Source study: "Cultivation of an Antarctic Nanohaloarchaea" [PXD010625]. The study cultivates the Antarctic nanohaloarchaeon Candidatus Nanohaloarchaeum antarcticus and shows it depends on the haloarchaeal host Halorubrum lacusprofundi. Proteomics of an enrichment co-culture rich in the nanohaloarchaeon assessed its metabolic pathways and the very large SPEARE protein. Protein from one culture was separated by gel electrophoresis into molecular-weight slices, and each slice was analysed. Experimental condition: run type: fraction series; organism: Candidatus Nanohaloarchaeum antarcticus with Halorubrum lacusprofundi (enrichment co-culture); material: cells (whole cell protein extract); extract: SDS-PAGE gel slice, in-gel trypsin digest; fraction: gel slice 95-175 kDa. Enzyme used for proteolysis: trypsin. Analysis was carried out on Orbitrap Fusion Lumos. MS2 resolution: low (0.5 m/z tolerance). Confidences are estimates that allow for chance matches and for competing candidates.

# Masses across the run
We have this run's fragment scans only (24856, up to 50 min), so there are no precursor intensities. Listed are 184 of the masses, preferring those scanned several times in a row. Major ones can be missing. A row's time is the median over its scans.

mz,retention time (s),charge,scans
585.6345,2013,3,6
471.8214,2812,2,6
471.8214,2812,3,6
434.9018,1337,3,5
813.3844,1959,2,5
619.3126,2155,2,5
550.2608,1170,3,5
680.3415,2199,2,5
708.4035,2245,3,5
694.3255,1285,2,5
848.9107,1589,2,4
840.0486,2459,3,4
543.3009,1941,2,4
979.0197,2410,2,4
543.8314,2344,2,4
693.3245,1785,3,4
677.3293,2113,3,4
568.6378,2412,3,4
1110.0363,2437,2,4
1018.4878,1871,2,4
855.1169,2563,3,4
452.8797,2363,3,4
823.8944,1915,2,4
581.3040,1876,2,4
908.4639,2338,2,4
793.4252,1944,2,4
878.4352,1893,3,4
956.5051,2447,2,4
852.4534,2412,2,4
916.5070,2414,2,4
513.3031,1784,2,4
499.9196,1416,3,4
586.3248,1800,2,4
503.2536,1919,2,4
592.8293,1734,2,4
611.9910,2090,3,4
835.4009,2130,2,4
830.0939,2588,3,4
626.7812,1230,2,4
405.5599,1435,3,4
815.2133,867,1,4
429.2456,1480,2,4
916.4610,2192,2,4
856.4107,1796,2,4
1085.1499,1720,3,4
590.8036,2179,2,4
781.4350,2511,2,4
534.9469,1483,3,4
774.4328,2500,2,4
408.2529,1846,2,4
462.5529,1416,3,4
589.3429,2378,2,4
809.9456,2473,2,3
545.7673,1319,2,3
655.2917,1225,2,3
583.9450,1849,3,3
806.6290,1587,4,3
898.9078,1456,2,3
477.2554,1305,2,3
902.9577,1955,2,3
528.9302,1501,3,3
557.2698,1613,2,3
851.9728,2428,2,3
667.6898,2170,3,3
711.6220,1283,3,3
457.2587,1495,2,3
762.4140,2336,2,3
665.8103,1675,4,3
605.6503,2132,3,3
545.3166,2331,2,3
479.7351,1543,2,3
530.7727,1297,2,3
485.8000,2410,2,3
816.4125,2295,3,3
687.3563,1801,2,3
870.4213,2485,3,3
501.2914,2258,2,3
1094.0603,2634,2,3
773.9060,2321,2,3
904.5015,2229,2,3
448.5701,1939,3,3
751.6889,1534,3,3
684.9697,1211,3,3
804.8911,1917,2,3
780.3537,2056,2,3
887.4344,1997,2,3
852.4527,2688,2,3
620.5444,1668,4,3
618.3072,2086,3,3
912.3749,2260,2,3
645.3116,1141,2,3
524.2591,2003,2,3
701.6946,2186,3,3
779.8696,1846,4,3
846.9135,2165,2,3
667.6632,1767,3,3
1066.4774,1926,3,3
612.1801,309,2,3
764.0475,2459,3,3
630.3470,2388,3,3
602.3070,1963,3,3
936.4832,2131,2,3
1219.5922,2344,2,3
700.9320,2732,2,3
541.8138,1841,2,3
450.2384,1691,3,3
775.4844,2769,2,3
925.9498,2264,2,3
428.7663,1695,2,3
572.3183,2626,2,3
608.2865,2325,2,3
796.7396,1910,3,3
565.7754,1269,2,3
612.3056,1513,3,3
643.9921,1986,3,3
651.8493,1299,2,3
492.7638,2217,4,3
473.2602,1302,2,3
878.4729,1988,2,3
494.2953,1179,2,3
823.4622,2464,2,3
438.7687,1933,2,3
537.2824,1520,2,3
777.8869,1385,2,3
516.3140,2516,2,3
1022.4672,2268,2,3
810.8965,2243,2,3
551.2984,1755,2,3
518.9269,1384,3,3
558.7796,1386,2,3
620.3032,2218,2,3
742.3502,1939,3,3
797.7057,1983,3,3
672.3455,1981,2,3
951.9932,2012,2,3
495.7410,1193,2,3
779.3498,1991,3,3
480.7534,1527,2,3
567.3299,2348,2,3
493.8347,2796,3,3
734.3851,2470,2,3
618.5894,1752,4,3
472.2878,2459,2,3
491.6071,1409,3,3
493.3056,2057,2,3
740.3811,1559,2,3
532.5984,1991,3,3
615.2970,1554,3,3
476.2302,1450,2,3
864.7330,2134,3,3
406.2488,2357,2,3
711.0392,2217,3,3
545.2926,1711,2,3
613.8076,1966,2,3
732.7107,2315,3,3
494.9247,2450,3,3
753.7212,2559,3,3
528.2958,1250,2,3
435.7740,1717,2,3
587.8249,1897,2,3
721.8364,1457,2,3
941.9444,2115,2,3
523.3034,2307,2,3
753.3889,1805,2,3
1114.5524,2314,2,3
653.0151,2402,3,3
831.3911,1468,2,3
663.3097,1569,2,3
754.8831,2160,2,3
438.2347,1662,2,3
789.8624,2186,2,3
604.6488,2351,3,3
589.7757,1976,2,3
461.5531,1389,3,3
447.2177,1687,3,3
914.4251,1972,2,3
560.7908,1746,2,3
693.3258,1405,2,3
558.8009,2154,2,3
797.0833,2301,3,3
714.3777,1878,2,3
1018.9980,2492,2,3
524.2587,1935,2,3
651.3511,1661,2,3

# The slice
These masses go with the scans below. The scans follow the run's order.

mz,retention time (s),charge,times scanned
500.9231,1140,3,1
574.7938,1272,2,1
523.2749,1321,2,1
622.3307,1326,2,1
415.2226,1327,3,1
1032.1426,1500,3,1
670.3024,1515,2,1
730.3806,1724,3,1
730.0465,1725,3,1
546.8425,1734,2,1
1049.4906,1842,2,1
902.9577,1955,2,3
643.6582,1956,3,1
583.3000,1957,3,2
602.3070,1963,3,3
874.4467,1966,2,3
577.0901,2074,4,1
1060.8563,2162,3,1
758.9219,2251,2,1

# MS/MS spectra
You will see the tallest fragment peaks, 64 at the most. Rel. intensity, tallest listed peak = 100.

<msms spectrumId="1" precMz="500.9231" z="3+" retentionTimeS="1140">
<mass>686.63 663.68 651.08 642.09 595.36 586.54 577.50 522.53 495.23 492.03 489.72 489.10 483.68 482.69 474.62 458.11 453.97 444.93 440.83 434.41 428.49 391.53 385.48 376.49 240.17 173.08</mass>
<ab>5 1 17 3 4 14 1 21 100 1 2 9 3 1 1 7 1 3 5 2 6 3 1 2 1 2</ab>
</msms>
Call: EAEKYERPVHSR [99%]
Peak assignments:
* 495.23 = p-H2O(3+)
* 522.53 = y8(2+)
* 651.08 = y10(2+)
* 586.54 = y9(2+)
* 686.63 = y11(2+)
* 440.83 = y7(2+)
* 595.36 = y5
* 391.53 = y9(3+)
* 444.93 = b7-H2O(2+)
* 434.41 = y10(3+)

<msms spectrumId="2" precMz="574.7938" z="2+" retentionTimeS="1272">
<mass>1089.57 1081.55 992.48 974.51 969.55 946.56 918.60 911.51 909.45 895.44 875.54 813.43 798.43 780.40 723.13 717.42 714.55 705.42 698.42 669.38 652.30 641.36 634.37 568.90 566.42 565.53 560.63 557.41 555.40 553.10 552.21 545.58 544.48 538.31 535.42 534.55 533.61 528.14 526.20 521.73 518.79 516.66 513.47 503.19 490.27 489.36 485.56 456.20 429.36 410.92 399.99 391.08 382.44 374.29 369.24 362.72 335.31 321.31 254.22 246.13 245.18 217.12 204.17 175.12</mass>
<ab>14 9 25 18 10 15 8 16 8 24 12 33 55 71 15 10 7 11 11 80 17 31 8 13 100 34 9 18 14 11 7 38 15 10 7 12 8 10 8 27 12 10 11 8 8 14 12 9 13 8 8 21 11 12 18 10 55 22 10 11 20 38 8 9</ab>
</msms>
Call: RPDAYNTGVR [99%]
Peak assignments:
* 780.40 = y7
* 565.53 = p-H2O(2+)
* 992.48 = y9
* 895.44 = y8
* 369.24 = b3
* 974.51 = b9
* 875.54 = b8
* 717.42 = b6
* 254.22 = b2
* 175.12 = y1

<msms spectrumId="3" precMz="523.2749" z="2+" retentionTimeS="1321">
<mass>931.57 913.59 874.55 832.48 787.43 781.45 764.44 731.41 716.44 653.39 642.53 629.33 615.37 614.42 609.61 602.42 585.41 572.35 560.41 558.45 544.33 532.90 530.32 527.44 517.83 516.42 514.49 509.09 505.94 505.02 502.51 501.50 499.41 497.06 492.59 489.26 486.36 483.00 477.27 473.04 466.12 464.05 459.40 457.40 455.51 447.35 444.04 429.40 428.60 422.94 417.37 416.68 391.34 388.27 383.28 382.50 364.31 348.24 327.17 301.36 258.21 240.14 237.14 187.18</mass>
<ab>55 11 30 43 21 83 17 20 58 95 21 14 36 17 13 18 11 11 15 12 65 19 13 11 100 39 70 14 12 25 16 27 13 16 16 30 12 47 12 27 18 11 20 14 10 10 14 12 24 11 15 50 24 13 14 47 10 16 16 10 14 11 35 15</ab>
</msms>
Call: TYQHVIER [98%]
Peak assignments:
* 653.39 = y5
* 781.45 = y6
* 514.49 = p-H2O(2+)
* 516.42 = y4
* 237.14 = a2
* 473.04 = y7(2+)
* 391.34 = y6(2+)
* 764.44 = y6-NH3
* 327.17 = y5(2+)
* 417.37 = y3
* 629.33 = b5
* 530.32 = b4

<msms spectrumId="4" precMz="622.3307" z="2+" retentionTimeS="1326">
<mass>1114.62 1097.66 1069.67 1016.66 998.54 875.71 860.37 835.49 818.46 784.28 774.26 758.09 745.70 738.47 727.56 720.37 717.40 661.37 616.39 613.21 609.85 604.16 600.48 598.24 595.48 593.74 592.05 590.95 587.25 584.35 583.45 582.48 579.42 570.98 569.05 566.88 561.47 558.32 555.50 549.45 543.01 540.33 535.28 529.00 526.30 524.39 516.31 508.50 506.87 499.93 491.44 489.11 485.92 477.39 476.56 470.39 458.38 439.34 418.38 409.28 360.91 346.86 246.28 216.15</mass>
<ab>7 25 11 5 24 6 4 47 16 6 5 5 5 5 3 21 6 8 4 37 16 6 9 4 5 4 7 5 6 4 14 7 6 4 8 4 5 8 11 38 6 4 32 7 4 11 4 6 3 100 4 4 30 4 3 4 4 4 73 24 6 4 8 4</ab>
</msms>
Call: ARNQLHDYVK [99%]
Peak assignments:
* 499.93 = b8(2+) or y8-H2O(2+)
* 418.38 = b7(2+)
* 835.49 = b7
* 549.45 = b9(2+)
* 613.21 = p-H2O(2+)
* 1097.66 = b9
* 998.54 = b8
* 409.28 = y3
* 720.37 = b6
* 818.46 = b7-NH3
* 583.45 = b5
* 1069.67 = a9
* 524.39 = y4
* 661.37 = y5
* 246.28 = y2
* 1016.66 = y8
* 470.39 = b4
* 584.35 = b5 M+1

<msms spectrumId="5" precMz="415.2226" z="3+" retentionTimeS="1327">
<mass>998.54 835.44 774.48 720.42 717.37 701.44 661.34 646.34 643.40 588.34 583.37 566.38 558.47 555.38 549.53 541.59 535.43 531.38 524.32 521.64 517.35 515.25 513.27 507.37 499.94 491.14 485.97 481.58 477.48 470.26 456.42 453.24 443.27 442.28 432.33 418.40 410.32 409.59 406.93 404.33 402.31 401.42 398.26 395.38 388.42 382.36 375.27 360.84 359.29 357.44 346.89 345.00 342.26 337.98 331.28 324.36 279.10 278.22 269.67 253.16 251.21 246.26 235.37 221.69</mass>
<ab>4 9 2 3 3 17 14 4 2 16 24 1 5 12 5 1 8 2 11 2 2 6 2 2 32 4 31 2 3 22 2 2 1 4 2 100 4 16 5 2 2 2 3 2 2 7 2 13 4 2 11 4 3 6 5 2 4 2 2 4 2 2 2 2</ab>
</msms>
The same neutral mass as scan 4, in a different charge state and at about the same time. The peaks in common include scan 4's b6, b7, b7(2+), b8, b9(2+), y2, y4 and y5.
Call: ARNQLHDYVK [99%]
Peak assignments:
* 418.40 = b7(2+)
* 499.94 = b8(2+)
* 583.37 = b5
* 470.26 = b4
* 661.34 = y5
* 360.84 = b6(2+)
* 555.38 = a5
* 524.32 = y4
* 835.44 = b7
* 549.53 = b9(2+)
* 331.28 = y5(2+)
* 442.28 = a4
* 998.54 = b8
* 720.42 = b6
* 342.26 = b3
* 246.26 = y2
* 774.48 = y6

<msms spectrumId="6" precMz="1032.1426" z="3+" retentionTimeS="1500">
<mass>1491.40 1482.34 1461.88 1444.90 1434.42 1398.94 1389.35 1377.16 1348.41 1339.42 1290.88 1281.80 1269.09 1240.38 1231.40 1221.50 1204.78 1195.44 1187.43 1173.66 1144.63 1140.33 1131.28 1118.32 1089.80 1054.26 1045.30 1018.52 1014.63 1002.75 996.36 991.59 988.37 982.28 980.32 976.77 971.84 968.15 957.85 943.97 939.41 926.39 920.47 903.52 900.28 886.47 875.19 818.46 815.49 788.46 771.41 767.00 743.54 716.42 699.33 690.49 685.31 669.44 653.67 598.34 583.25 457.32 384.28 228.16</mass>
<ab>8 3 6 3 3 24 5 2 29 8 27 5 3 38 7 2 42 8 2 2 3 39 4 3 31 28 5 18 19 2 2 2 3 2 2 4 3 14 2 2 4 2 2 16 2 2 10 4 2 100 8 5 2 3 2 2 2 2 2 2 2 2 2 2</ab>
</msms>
Call: IGGATDTAETAATGESEASTETNASTGRGPAGR [99%]
Peak assignments:
* 788.46 = a9
* 1204.78 = y25(2+)
* 1140.33 = y24(2+)
* 1240.38 = y26(2+)
* 1089.80 = y23(2+)
* 1348.41 = y28(2+) or b29(2+)
* 1054.26 = y22(2+)
* 1290.88 = y27(2+)
* 1398.94 = y29(2+)
* 1018.52 = y21(2+)
* 968.15 = y20(2+)
* 875.19 = y18(2+)
* 1491.40 = y32(2+)
* 1195.44 = y25-H2O(2+)
* 771.41 = y8
* 1461.88 = y15
* 767.00 = y16(2+)
* 1281.80 = y27-H2O(2+)
* 939.41 = y19(2+)
* 1434.42 = y30(2+)
* 988.37 = b11
* 1482.34 = y32-H2O(2+)
* 1144.63 = y12
* 457.32 = y5
* 598.34 = b7-H2O
* 669.44 = b8-H2O
* 228.16 = b3

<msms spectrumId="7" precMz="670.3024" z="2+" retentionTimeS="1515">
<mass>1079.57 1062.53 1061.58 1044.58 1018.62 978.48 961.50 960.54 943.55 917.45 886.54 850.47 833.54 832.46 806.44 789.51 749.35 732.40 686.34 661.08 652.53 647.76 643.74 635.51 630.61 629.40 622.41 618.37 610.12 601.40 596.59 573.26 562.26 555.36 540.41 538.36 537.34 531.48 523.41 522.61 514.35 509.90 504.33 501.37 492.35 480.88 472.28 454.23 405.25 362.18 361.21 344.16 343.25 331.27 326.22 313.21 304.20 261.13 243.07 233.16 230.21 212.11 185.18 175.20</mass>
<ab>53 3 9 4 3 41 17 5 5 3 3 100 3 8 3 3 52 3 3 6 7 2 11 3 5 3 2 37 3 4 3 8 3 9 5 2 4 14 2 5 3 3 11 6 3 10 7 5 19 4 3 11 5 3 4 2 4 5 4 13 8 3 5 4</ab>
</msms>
Call: EMTQTMNVTER [99%]
Peak assignments:
* 850.47 = y7
* 1079.57 = y9
* 749.35 = y6
* 978.48 = y8
* 618.37 = y5
* 405.25 = y3
* 961.50 = y8-NH3
* 531.48 = y9-H2O(2+)
* 233.16 = a2
* 504.33 = y4
* 344.16 = b3-H2O
* 480.88 = y8-H2O(2+)
* 1061.58 = y9-H2O
* 832.46 = y7-H2O
* 573.26 = b5-H2O
* 472.28 = b4-H2O
* 960.54 = y8-H2O
* 261.13 = b2
* 175.20 = y1
* 304.20 = y2
* 362.18 = b3
* 243.07 = b2-H2O
* 601.40 = y5-NH3
* 833.54 = y7-H2O M+1
* 732.40 = y6-NH3
* 917.45 = b8-H2O

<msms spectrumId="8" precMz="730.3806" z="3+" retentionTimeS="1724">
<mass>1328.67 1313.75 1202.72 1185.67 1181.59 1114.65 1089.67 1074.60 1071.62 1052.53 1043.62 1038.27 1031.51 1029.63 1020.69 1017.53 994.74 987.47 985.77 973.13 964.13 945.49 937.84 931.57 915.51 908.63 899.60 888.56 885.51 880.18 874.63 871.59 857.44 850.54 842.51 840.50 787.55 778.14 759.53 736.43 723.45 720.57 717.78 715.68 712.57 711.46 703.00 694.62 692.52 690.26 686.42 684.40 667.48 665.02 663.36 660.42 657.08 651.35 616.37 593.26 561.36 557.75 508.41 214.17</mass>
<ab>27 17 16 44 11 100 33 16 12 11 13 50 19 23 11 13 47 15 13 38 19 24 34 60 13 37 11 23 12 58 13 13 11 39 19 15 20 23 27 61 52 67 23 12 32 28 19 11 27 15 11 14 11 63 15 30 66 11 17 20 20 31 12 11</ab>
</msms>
Call: LSNDGFIQKAPEEVVEKER isolated at M+1 [99%]
Peak assignments:
* 1114.65 = y9
* 880.18 = y15(2+)
* 1038.27 = y18(2+)
* 994.74 = y17(2+)
* 1185.67 = y10
* 937.84 = y16(2+)
* 557.75 = y9(2+)
* 660.42 = y5
* 692.52 = y18(3+)
* 759.53 = y6
* 888.56 = y7
* 778.14 = y13(2+)
* 593.26 = y10(2+)
* 561.36 = y4
* 842.51 = y14-H2O(2+)
* 1313.75 = y11
* 616.37 = b6-H2O
* 1074.60 = b10
* 1017.53 = y8
* 715.68 = b13(2+)
* 857.44 = b8-H2O

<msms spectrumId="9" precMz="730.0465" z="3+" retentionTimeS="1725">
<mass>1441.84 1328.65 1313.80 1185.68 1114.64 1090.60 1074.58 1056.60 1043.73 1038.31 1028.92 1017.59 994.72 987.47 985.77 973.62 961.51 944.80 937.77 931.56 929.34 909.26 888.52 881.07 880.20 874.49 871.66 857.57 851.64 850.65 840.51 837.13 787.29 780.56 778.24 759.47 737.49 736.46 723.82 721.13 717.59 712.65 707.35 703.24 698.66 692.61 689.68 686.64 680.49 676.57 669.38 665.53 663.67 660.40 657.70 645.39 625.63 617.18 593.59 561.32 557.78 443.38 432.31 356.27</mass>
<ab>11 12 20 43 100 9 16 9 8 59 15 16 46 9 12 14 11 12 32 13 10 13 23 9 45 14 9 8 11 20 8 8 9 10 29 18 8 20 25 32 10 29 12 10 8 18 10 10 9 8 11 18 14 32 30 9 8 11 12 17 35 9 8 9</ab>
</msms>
Call: LSNDGFIQKAPEEVVEKER [99%]
Peak assignments:
* 1114.64 = y9
* 1038.31 = y18(2+)
* 994.72 = y17(2+)
* 880.20 = y15(2+)
* 1185.68 = y10
* 557.78 = y9(2+)
* 660.40 = y5
* 721.13 = y12(2+)
* 937.77 = y16(2+)
* 657.70 = y11(2+)
* 778.24 = y13(2+)
* 888.52 = y7
* 1313.80 = y11
* 692.61 = y18(3+)
* 759.47 = y6
* 561.32 = y4
* 1017.59 = y8
* 1074.58 = b10
* 663.67 = y17(3+)
* 593.59 = y10(2+)
* 1441.84 = y12
* 1056.60 = b10-H2O
* 432.31 = y3
* 625.63 = y16(3+)

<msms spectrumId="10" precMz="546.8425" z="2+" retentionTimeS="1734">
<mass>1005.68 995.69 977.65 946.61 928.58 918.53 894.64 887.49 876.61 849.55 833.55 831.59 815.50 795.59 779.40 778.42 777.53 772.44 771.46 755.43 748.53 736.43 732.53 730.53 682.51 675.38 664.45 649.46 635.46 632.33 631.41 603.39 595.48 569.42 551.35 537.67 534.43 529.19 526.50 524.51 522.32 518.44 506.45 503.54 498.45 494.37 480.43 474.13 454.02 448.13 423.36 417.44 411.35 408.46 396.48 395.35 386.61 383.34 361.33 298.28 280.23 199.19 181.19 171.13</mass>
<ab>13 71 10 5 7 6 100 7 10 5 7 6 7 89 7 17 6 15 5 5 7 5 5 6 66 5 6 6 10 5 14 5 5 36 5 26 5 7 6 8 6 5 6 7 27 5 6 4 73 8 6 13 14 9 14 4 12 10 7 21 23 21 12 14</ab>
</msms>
Call: PTVILAHTIK [99%]
Peak assignments:
* 894.64 = y8
* 795.59 = y7
* 995.69 = y9
* 682.51 = y6
* 569.42 = y5
* 498.45 = y4
* 537.67 = p-H2O(2+)
* 280.23 = b3-H2O
* 199.19 = b2
* 298.28 = b3
* 411.35 = b4
* 171.13 = a2
* 417.44 = b8(2+)
* 181.19 = b2-H2O
* 977.65 = y9-H2O
* 383.34 = a4
* 876.61 = y8-H2O
* 524.51 = b5
* 361.33 = y3
* 815.50 = b8-H2O
* 833.55 = b8
* 928.58 = b9-H2O
* 777.53 = y7-H2O
* 664.45 = y6-H2O
* 480.43 = y4-H2O
* 506.45 = b5-H2O
* 595.48 = b6
* 732.53 = b7
* 551.35 = y5-H2O
* 946.61 = b9

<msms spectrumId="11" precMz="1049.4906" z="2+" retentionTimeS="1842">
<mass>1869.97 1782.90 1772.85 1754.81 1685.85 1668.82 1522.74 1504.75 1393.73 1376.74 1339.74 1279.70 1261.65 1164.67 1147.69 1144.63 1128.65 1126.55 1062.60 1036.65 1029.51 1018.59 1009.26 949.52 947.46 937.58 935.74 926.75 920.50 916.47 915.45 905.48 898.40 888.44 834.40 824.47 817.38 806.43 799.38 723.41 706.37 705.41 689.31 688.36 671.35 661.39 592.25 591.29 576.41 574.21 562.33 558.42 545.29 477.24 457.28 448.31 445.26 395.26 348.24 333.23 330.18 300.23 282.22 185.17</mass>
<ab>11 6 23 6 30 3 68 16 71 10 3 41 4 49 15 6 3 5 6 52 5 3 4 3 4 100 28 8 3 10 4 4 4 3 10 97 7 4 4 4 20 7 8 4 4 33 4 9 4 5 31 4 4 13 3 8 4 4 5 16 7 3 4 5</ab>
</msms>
Call: IDPSYENDQVIYVNDASR [99%]
Peak assignments:
* 937.58 = y8
* 824.47 = y7
* 1393.73 = y12
* 1522.74 = y13
* 1036.65 = y9
* 1164.67 = y10
* 1279.70 = y11
* 661.39 = y6
* 562.33 = y5
* 1685.85 = y14
* 935.74 = y16(2+)
* 1772.85 = y15
* 1504.75 = y13-H2O
* 333.23 = y3
* 1147.69 = y10-NH3
* 1869.97 = y16
* 916.47 = b8-H2O
* 834.40 = y14-H2O(2+)
* 1376.74 = y12-NH3
* 448.31 = y4
* 705.41 = b6
* 1062.60 = b9
* 1754.81 = y15-H2O
* 1144.63 = b10-NH3
* 395.26 = b4-H2O
* 545.29 = y5-NH3
* 558.42 = b5-H2O
* 1261.65 = y11-H2O
* 806.43 = y7-H2O
* 576.41 = b5
* 920.50 = y8-NH3
* 1668.82 = y14-NH3
* 1018.59 = y9-H2O

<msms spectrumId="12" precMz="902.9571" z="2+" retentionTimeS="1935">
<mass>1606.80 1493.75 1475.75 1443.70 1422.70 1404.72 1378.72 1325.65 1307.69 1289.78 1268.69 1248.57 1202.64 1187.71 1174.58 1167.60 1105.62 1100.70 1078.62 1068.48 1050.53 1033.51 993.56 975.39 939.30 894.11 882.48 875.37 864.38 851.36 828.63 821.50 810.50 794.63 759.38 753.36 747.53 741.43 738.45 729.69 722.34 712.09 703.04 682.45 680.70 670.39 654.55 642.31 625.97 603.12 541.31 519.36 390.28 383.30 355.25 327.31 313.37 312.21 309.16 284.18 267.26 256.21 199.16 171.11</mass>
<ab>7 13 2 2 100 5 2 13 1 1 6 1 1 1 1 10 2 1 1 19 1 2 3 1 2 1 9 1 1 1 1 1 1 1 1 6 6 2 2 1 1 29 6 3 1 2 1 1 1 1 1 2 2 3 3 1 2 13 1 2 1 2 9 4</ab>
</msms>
Call: VVLAPGTVE[+57.0215]EAYEQSR [65%]; else VVLAPGTVEE[+57.0215]AYEQSR [10%]
Peak assignments for the leading candidate:
* 1422.70 = y12
* 712.09 = y12(2+)
* 1068.48 = y8
* 312.21 = b3
* 1493.75 = y13
* 1325.65 = y11
* 1167.60 = y9
* 199.16 = b2
* 882.48 = y7
* 1606.80 = y14
* 753.36 = y6
* 703.04 = y12-H2O(2+)
* 747.53 = y13(2+)
* 1404.72 = y12-H2O
* 171.11 = a2
* 682.45 = y5
* 383.30 = b4
* 355.25 = a4
* 284.18 = a3
* 390.28 = y3

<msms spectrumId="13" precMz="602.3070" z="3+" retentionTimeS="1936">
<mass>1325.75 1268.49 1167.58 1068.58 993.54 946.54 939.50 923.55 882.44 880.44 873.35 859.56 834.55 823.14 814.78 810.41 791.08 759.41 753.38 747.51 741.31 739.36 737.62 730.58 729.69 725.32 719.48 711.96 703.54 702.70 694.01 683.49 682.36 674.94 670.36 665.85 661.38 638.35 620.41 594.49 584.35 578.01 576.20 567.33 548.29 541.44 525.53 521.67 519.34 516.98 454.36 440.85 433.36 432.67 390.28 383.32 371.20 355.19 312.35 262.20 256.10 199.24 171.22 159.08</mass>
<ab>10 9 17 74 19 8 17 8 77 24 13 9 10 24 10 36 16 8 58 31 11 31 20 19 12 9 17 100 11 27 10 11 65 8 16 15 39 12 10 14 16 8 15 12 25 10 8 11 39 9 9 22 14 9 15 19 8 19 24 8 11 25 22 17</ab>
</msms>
Call: VVLAPGTVE[+57.0215]EAYEQSR [70%]; else VVLAPGTVEE[+57.0215]AYEQSR [15%]
Peak assignments for the leading candidate:
* 711.96 = y12(2+)
* 882.44 = y7
* 1068.58 = y8
* 682.36 = y5
* 753.38 = y6
* 519.34 = y4
* 747.51 = y13(2+)
* 199.24 = b2
* 312.35 = b3
* 171.22 = a2
* 737.62 = b8
* 383.32 = b4
* 719.48 = b8-H2O
* 1167.58 = y9
* 584.35 = y9(2+)
* 390.28 = y3
* 638.35 = b7
* 683.49 = y5 M+1
* 1325.75 = y11
* 620.41 = b7-H2O
* 262.20 = y2
* 923.55 = b9

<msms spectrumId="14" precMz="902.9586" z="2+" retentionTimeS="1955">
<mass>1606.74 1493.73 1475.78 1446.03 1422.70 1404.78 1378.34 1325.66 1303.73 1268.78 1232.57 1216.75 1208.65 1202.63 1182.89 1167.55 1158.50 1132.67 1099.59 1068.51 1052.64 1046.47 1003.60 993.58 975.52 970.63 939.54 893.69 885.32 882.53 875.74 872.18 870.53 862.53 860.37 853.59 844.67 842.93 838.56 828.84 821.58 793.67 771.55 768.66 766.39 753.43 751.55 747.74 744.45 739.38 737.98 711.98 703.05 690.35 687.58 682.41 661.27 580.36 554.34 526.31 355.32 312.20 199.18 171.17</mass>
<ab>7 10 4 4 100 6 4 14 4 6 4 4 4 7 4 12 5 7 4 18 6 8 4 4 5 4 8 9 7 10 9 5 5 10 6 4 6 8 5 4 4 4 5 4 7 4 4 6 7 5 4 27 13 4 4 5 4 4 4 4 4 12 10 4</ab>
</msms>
Call: VVLAPGTVE[+57.0215]EAYEQSR [35%]; else VVLAPGTVEE[+57.0215]AYEQSR [35%]
Peak assignments for the leading candidate:
* 1422.70 = y12
* 711.98 = y12(2+)
* 1068.51 = y8
* 1325.66 = y11
* 703.05 = y12-H2O(2+)
* 312.20 = b3
* 1167.55 = y9
* 1493.73 = y13
* 882.53 = y7
* 199.18 = b2
* 1606.74 = y14
* 1268.78 = b12-H2O
* 1052.64 = b10
* 1404.78 = y12-H2O
* 682.41 = y5
* 171.17 = a2
* 753.43 = y6
* 1475.78 = y13-H2O
* 853.59 = y15(2+)
* 355.32 = a4

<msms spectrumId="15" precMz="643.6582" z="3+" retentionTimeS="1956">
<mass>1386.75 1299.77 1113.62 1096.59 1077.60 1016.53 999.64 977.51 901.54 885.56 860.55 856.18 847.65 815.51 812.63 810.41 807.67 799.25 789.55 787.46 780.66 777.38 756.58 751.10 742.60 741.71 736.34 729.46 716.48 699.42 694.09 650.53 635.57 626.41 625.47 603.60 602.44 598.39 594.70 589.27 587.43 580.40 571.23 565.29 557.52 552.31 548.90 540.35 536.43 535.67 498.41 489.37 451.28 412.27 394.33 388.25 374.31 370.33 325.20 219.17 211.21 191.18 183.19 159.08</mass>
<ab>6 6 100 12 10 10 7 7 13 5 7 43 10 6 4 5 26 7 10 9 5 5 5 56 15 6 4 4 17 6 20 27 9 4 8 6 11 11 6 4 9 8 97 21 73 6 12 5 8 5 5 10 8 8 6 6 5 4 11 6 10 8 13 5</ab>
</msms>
Call: no reliable match

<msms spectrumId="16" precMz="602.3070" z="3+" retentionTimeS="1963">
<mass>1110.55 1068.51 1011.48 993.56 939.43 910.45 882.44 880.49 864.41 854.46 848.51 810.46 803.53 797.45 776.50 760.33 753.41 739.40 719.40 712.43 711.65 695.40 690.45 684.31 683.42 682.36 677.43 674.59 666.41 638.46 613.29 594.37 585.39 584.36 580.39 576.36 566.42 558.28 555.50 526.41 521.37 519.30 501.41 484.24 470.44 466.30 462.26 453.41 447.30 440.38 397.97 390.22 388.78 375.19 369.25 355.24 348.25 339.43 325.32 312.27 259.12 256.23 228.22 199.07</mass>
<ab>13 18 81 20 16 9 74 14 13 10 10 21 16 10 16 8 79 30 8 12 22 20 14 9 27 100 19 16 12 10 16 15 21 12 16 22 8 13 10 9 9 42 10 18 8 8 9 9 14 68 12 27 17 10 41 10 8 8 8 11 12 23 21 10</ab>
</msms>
Call: unassigned

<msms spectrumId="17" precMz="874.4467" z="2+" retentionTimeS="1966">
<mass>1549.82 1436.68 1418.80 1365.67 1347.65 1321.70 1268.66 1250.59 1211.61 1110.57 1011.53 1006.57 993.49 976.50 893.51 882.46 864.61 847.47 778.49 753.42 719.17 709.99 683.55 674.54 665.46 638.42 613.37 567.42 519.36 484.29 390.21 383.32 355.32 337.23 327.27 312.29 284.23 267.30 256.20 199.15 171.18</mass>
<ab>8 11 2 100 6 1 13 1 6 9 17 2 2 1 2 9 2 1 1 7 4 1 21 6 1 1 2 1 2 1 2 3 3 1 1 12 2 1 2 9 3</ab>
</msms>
Call: VVLAPGTVEEAYEQSR [99%]
Peak assignments:
* 1365.67 = y12
* 683.55 = y12(2+)
* 1011.53 = y8
* 1268.66 = y11
* 312.29 = b3
* 1436.68 = y13
* 1110.57 = y9
* 199.15 = b2
* 882.46 = y7
* 1549.82 = y14
* 753.42 = y6
* 1347.65 = y12-H2O
* 674.54 = y12-H2O(2+)
* 719.17 = y13(2+)
* 171.18 = a2
* 355.32 = a4
* 383.32 = b4
* 284.23 = a3
* 993.49 = y8-H2O
* 1250.59 = y11-H2O
* 638.42 = b7

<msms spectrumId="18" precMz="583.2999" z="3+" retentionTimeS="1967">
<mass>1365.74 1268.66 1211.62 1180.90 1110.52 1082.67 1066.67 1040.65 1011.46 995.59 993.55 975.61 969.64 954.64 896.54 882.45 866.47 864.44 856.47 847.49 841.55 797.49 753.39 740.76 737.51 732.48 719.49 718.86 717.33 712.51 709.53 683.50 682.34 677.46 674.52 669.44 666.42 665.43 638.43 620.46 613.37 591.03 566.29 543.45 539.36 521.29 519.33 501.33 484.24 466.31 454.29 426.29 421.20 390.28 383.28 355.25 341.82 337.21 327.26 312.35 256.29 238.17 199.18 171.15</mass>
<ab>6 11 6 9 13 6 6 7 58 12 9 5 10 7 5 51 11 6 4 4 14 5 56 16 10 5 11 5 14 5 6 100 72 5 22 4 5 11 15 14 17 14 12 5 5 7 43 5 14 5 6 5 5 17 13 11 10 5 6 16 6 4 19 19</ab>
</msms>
Same neutral mass as scan 17, at another charge and at about the same time. The peaks in common include that scan's y6, y7, y8, y9, y11, y12, y12(2+) and y13(2+).
Call: VVLAPGTVEEAYEQSR [99%]
Peak assignments:
* 683.50 = y12(2+)
* 682.34 = y5
* 1011.46 = y8
* 753.39 = y6
* 882.45 = y7
* 519.33 = y4
* 674.52 = y12-H2O(2+)
* 171.15 = a2
* 199.18 = b2
* 390.28 = y3
* 312.35 = b3
* 638.43 = b7
* 620.46 = b7-H2O
* 383.28 = b4
* 1110.52 = y9
* 995.59 = b10
* 355.25 = a4
* 866.47 = b9
* 1268.66 = y11
* 341.82 = y5(2+)
* 737.51 = b8
* 1066.67 = b11
* 1211.62 = y10
* 1365.74 = y12
* 864.44 = y7-H2O
* 501.33 = y4-H2O
* 718.86 = y13(2+)

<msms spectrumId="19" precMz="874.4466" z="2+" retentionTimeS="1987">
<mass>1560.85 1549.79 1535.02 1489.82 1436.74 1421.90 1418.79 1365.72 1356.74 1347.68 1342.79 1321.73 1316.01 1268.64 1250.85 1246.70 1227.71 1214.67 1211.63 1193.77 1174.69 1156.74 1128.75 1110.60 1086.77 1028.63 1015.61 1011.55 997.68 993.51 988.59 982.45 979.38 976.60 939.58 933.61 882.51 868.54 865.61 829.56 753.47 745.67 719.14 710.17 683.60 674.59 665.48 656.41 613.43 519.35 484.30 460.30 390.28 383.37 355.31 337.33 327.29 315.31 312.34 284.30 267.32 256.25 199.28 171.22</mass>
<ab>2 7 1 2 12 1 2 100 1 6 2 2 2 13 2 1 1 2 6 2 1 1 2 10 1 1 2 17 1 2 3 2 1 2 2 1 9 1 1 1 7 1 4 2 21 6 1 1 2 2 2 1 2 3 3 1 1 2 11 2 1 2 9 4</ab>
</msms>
The same precursor as scan 17 and at about the same time. Shared peaks include that scan's y8, y9, y11, y12, y12(2+), y13, y13(2+) and y14.
Call: VVLAPGTVEEAYEQSR [99%]
Peak assignments:
* 1365.72 = y12
* 683.60 = y12(2+)
* 1011.55 = y8
* 1268.64 = y11
* 1436.74 = y13
* 312.34 = b3
* 1110.60 = y9
* 882.51 = y7
* 199.28 = b2
* 1549.79 = y14
* 753.47 = y6
* 1347.68 = y12-H2O
* 674.59 = y12-H2O(2+)
* 171.22 = a2
* 719.14 = y13(2+)
* 355.31 = a4
* 383.37 = b4
* 519.35 = y4
* 284.30 = a3
* 390.28 = y3

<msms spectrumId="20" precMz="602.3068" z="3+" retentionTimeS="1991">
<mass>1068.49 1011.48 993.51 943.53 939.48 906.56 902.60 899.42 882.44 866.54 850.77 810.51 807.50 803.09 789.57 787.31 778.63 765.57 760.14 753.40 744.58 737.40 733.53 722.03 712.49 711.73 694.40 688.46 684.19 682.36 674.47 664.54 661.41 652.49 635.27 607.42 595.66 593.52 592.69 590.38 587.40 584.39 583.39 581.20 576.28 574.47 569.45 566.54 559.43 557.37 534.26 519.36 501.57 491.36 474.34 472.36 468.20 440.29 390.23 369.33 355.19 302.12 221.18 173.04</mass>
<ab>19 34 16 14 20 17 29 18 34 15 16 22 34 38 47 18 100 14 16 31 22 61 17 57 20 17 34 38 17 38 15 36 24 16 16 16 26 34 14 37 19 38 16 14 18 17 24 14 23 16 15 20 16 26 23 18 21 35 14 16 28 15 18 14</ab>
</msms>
Call: VVLAPGTVEE[+57.0215]AYEQSR [40%]; else [+57.0215]-VVLAPGTVEEAYEQSR [20%]; else VVLAPGTVE[+57.0215]EAYEQSR [10%]
Peak assignments for the leading candidate:
* 737.40 = b8
* 682.36 = y5
* 584.39 = y9(2+)
* 753.40 = y6
* 519.36 = y4
* 939.48 = y7
* 1068.49 = y8
* 711.73 = y12(2+)
* 369.33 = b8(2+)
* 866.54 = b9
* 390.23 = y3

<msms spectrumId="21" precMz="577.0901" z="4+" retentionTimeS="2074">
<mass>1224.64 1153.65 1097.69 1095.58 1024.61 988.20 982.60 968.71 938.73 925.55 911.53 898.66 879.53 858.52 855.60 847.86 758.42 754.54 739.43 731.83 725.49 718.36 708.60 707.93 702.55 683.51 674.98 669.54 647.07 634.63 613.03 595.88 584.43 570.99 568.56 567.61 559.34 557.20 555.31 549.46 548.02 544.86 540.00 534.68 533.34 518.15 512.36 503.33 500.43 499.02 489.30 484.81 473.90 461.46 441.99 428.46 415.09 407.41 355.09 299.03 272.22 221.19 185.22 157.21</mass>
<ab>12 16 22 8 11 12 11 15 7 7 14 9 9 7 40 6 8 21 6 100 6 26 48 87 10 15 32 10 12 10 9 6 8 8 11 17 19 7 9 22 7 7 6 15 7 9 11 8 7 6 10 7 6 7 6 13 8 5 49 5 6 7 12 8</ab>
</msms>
Call: IAVARPPFADGIEITAVRPIAK [99%]
Peak assignments:
* 731.83 = y21(3+)
* 707.93 = y20(3+)
* 355.09 = b4
* 855.60 = y8
* 674.98 = y19(3+)
* 1097.69 = y10
* 549.46 = y10(2+)
* 754.54 = y7
* 534.68 = y15(3+)
* 683.51 = y6
* 968.71 = y9
* 428.46 = y4 or y8(2+)
* 988.20 = b19(2+)
* 185.22 = b2
* 669.54 = b13(2+)
* 634.63 = y12(2+)
* 584.43 = y5
* 1095.58 = b11
* 157.21 = a2
* 484.81 = y9(2+)
* 595.88 = b12-H2O(2+)

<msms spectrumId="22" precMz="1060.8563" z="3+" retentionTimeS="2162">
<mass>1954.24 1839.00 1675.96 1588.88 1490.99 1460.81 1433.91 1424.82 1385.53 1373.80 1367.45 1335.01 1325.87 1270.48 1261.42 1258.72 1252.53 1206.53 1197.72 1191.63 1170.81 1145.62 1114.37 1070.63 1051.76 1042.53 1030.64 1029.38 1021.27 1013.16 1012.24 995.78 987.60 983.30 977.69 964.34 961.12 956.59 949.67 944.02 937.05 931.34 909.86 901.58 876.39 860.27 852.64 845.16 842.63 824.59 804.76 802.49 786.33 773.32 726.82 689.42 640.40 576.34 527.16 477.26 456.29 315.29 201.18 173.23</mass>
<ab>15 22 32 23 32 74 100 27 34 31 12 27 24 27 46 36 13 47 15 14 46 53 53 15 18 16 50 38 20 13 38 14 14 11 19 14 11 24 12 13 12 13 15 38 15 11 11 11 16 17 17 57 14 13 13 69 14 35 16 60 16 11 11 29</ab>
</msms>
Call: TVNPTEQALSDADYSKSDIDEVILVGGSTR [99%]
Peak assignments:
* 1433.91 = y27(2+)
* 1460.81 = y14
* 689.42 = y7
* 477.26 = y5
* 802.49 = y8
* 1145.62 = y11
* 1114.37 = y21(2+)
* 1030.64 = y10
* 1206.53 = y23(2+)
* 1170.81 = y22(2+)
* 901.58 = y9
* 1258.72 = y12
* 576.34 = y6
* 1385.53 = y26(2+)
* 1675.96 = y16
* 1490.99 = y28(2+)
* 1373.80 = y13
* 1335.01 = y25(2+)
* 1270.48 = y24(2+)
* 1424.82 = y27-H2O(2+)
* 1325.87 = y25-H2O(2+)
* 1588.88 = y15
* 1839.00 = y17
* 977.69 = y18(2+)
* 804.76 = y23(3+)
* 1070.63 = y20(2+)
* 201.18 = b2
* 315.29 = b3

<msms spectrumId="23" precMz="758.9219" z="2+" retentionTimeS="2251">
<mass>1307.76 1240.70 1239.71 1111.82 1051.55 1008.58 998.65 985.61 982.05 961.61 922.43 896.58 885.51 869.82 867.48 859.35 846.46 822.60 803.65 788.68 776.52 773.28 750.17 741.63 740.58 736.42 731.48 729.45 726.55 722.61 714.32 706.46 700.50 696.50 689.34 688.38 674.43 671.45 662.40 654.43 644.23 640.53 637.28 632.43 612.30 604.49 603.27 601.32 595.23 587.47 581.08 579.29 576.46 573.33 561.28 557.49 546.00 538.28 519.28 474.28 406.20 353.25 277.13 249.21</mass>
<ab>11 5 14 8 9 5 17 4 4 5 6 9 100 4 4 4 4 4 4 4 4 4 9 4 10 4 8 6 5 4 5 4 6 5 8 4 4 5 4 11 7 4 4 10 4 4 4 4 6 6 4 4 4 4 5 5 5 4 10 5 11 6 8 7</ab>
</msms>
Call: FEELLPVQSLSVR [99%]
Peak assignments:
* 885.51 = y8
* 998.65 = y9
* 406.20 = b3
* 519.28 = b4
* 632.43 = b5
* 750.17 = p-H2O(2+)
* 1111.82 = y10
* 689.34 = y6
* 277.13 = b2
* 249.21 = a2
* 729.45 = b6
* 671.45 = y6-H2O
* 561.28 = y5
* 474.28 = y4
* 867.48 = y8-H2O

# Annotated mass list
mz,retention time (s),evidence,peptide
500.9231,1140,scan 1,EAEKYERPVHSR
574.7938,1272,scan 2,RPDAYNTGVR
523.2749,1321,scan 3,TYQHVIER
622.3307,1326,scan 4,ARNQLHDYVK
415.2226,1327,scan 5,ARNQLHDYVK
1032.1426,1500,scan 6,IGGATDTAETAATGESEASTETNASTGRGPAGR
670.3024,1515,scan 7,EMTQTMNVTER
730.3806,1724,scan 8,LSNDGFIQKAPEEVVEKER isolated at M+1
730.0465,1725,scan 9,LSNDGFIQKAPEEVVEKER
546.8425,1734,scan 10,PTVILAHTIK
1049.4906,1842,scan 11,IDPSYENDQVIYVNDASR
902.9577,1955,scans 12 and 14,VVLAPGTVE[+57.0215]EAYEQSR (uncertain)
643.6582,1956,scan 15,no label
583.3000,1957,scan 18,VVLAPGTVEEAYEQSR
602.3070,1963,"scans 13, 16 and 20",VVLAPGTVE[+57.0215]EAYEQSR (site uncertain)
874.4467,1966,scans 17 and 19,VVLAPGTVEEAYEQSR
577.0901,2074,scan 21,IAVARPPFADGIEITAVRPIAK
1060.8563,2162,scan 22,TVNPTEQALSDADYSKSDIDEVILVGGSTR
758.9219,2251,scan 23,FEELLPVQSLSVR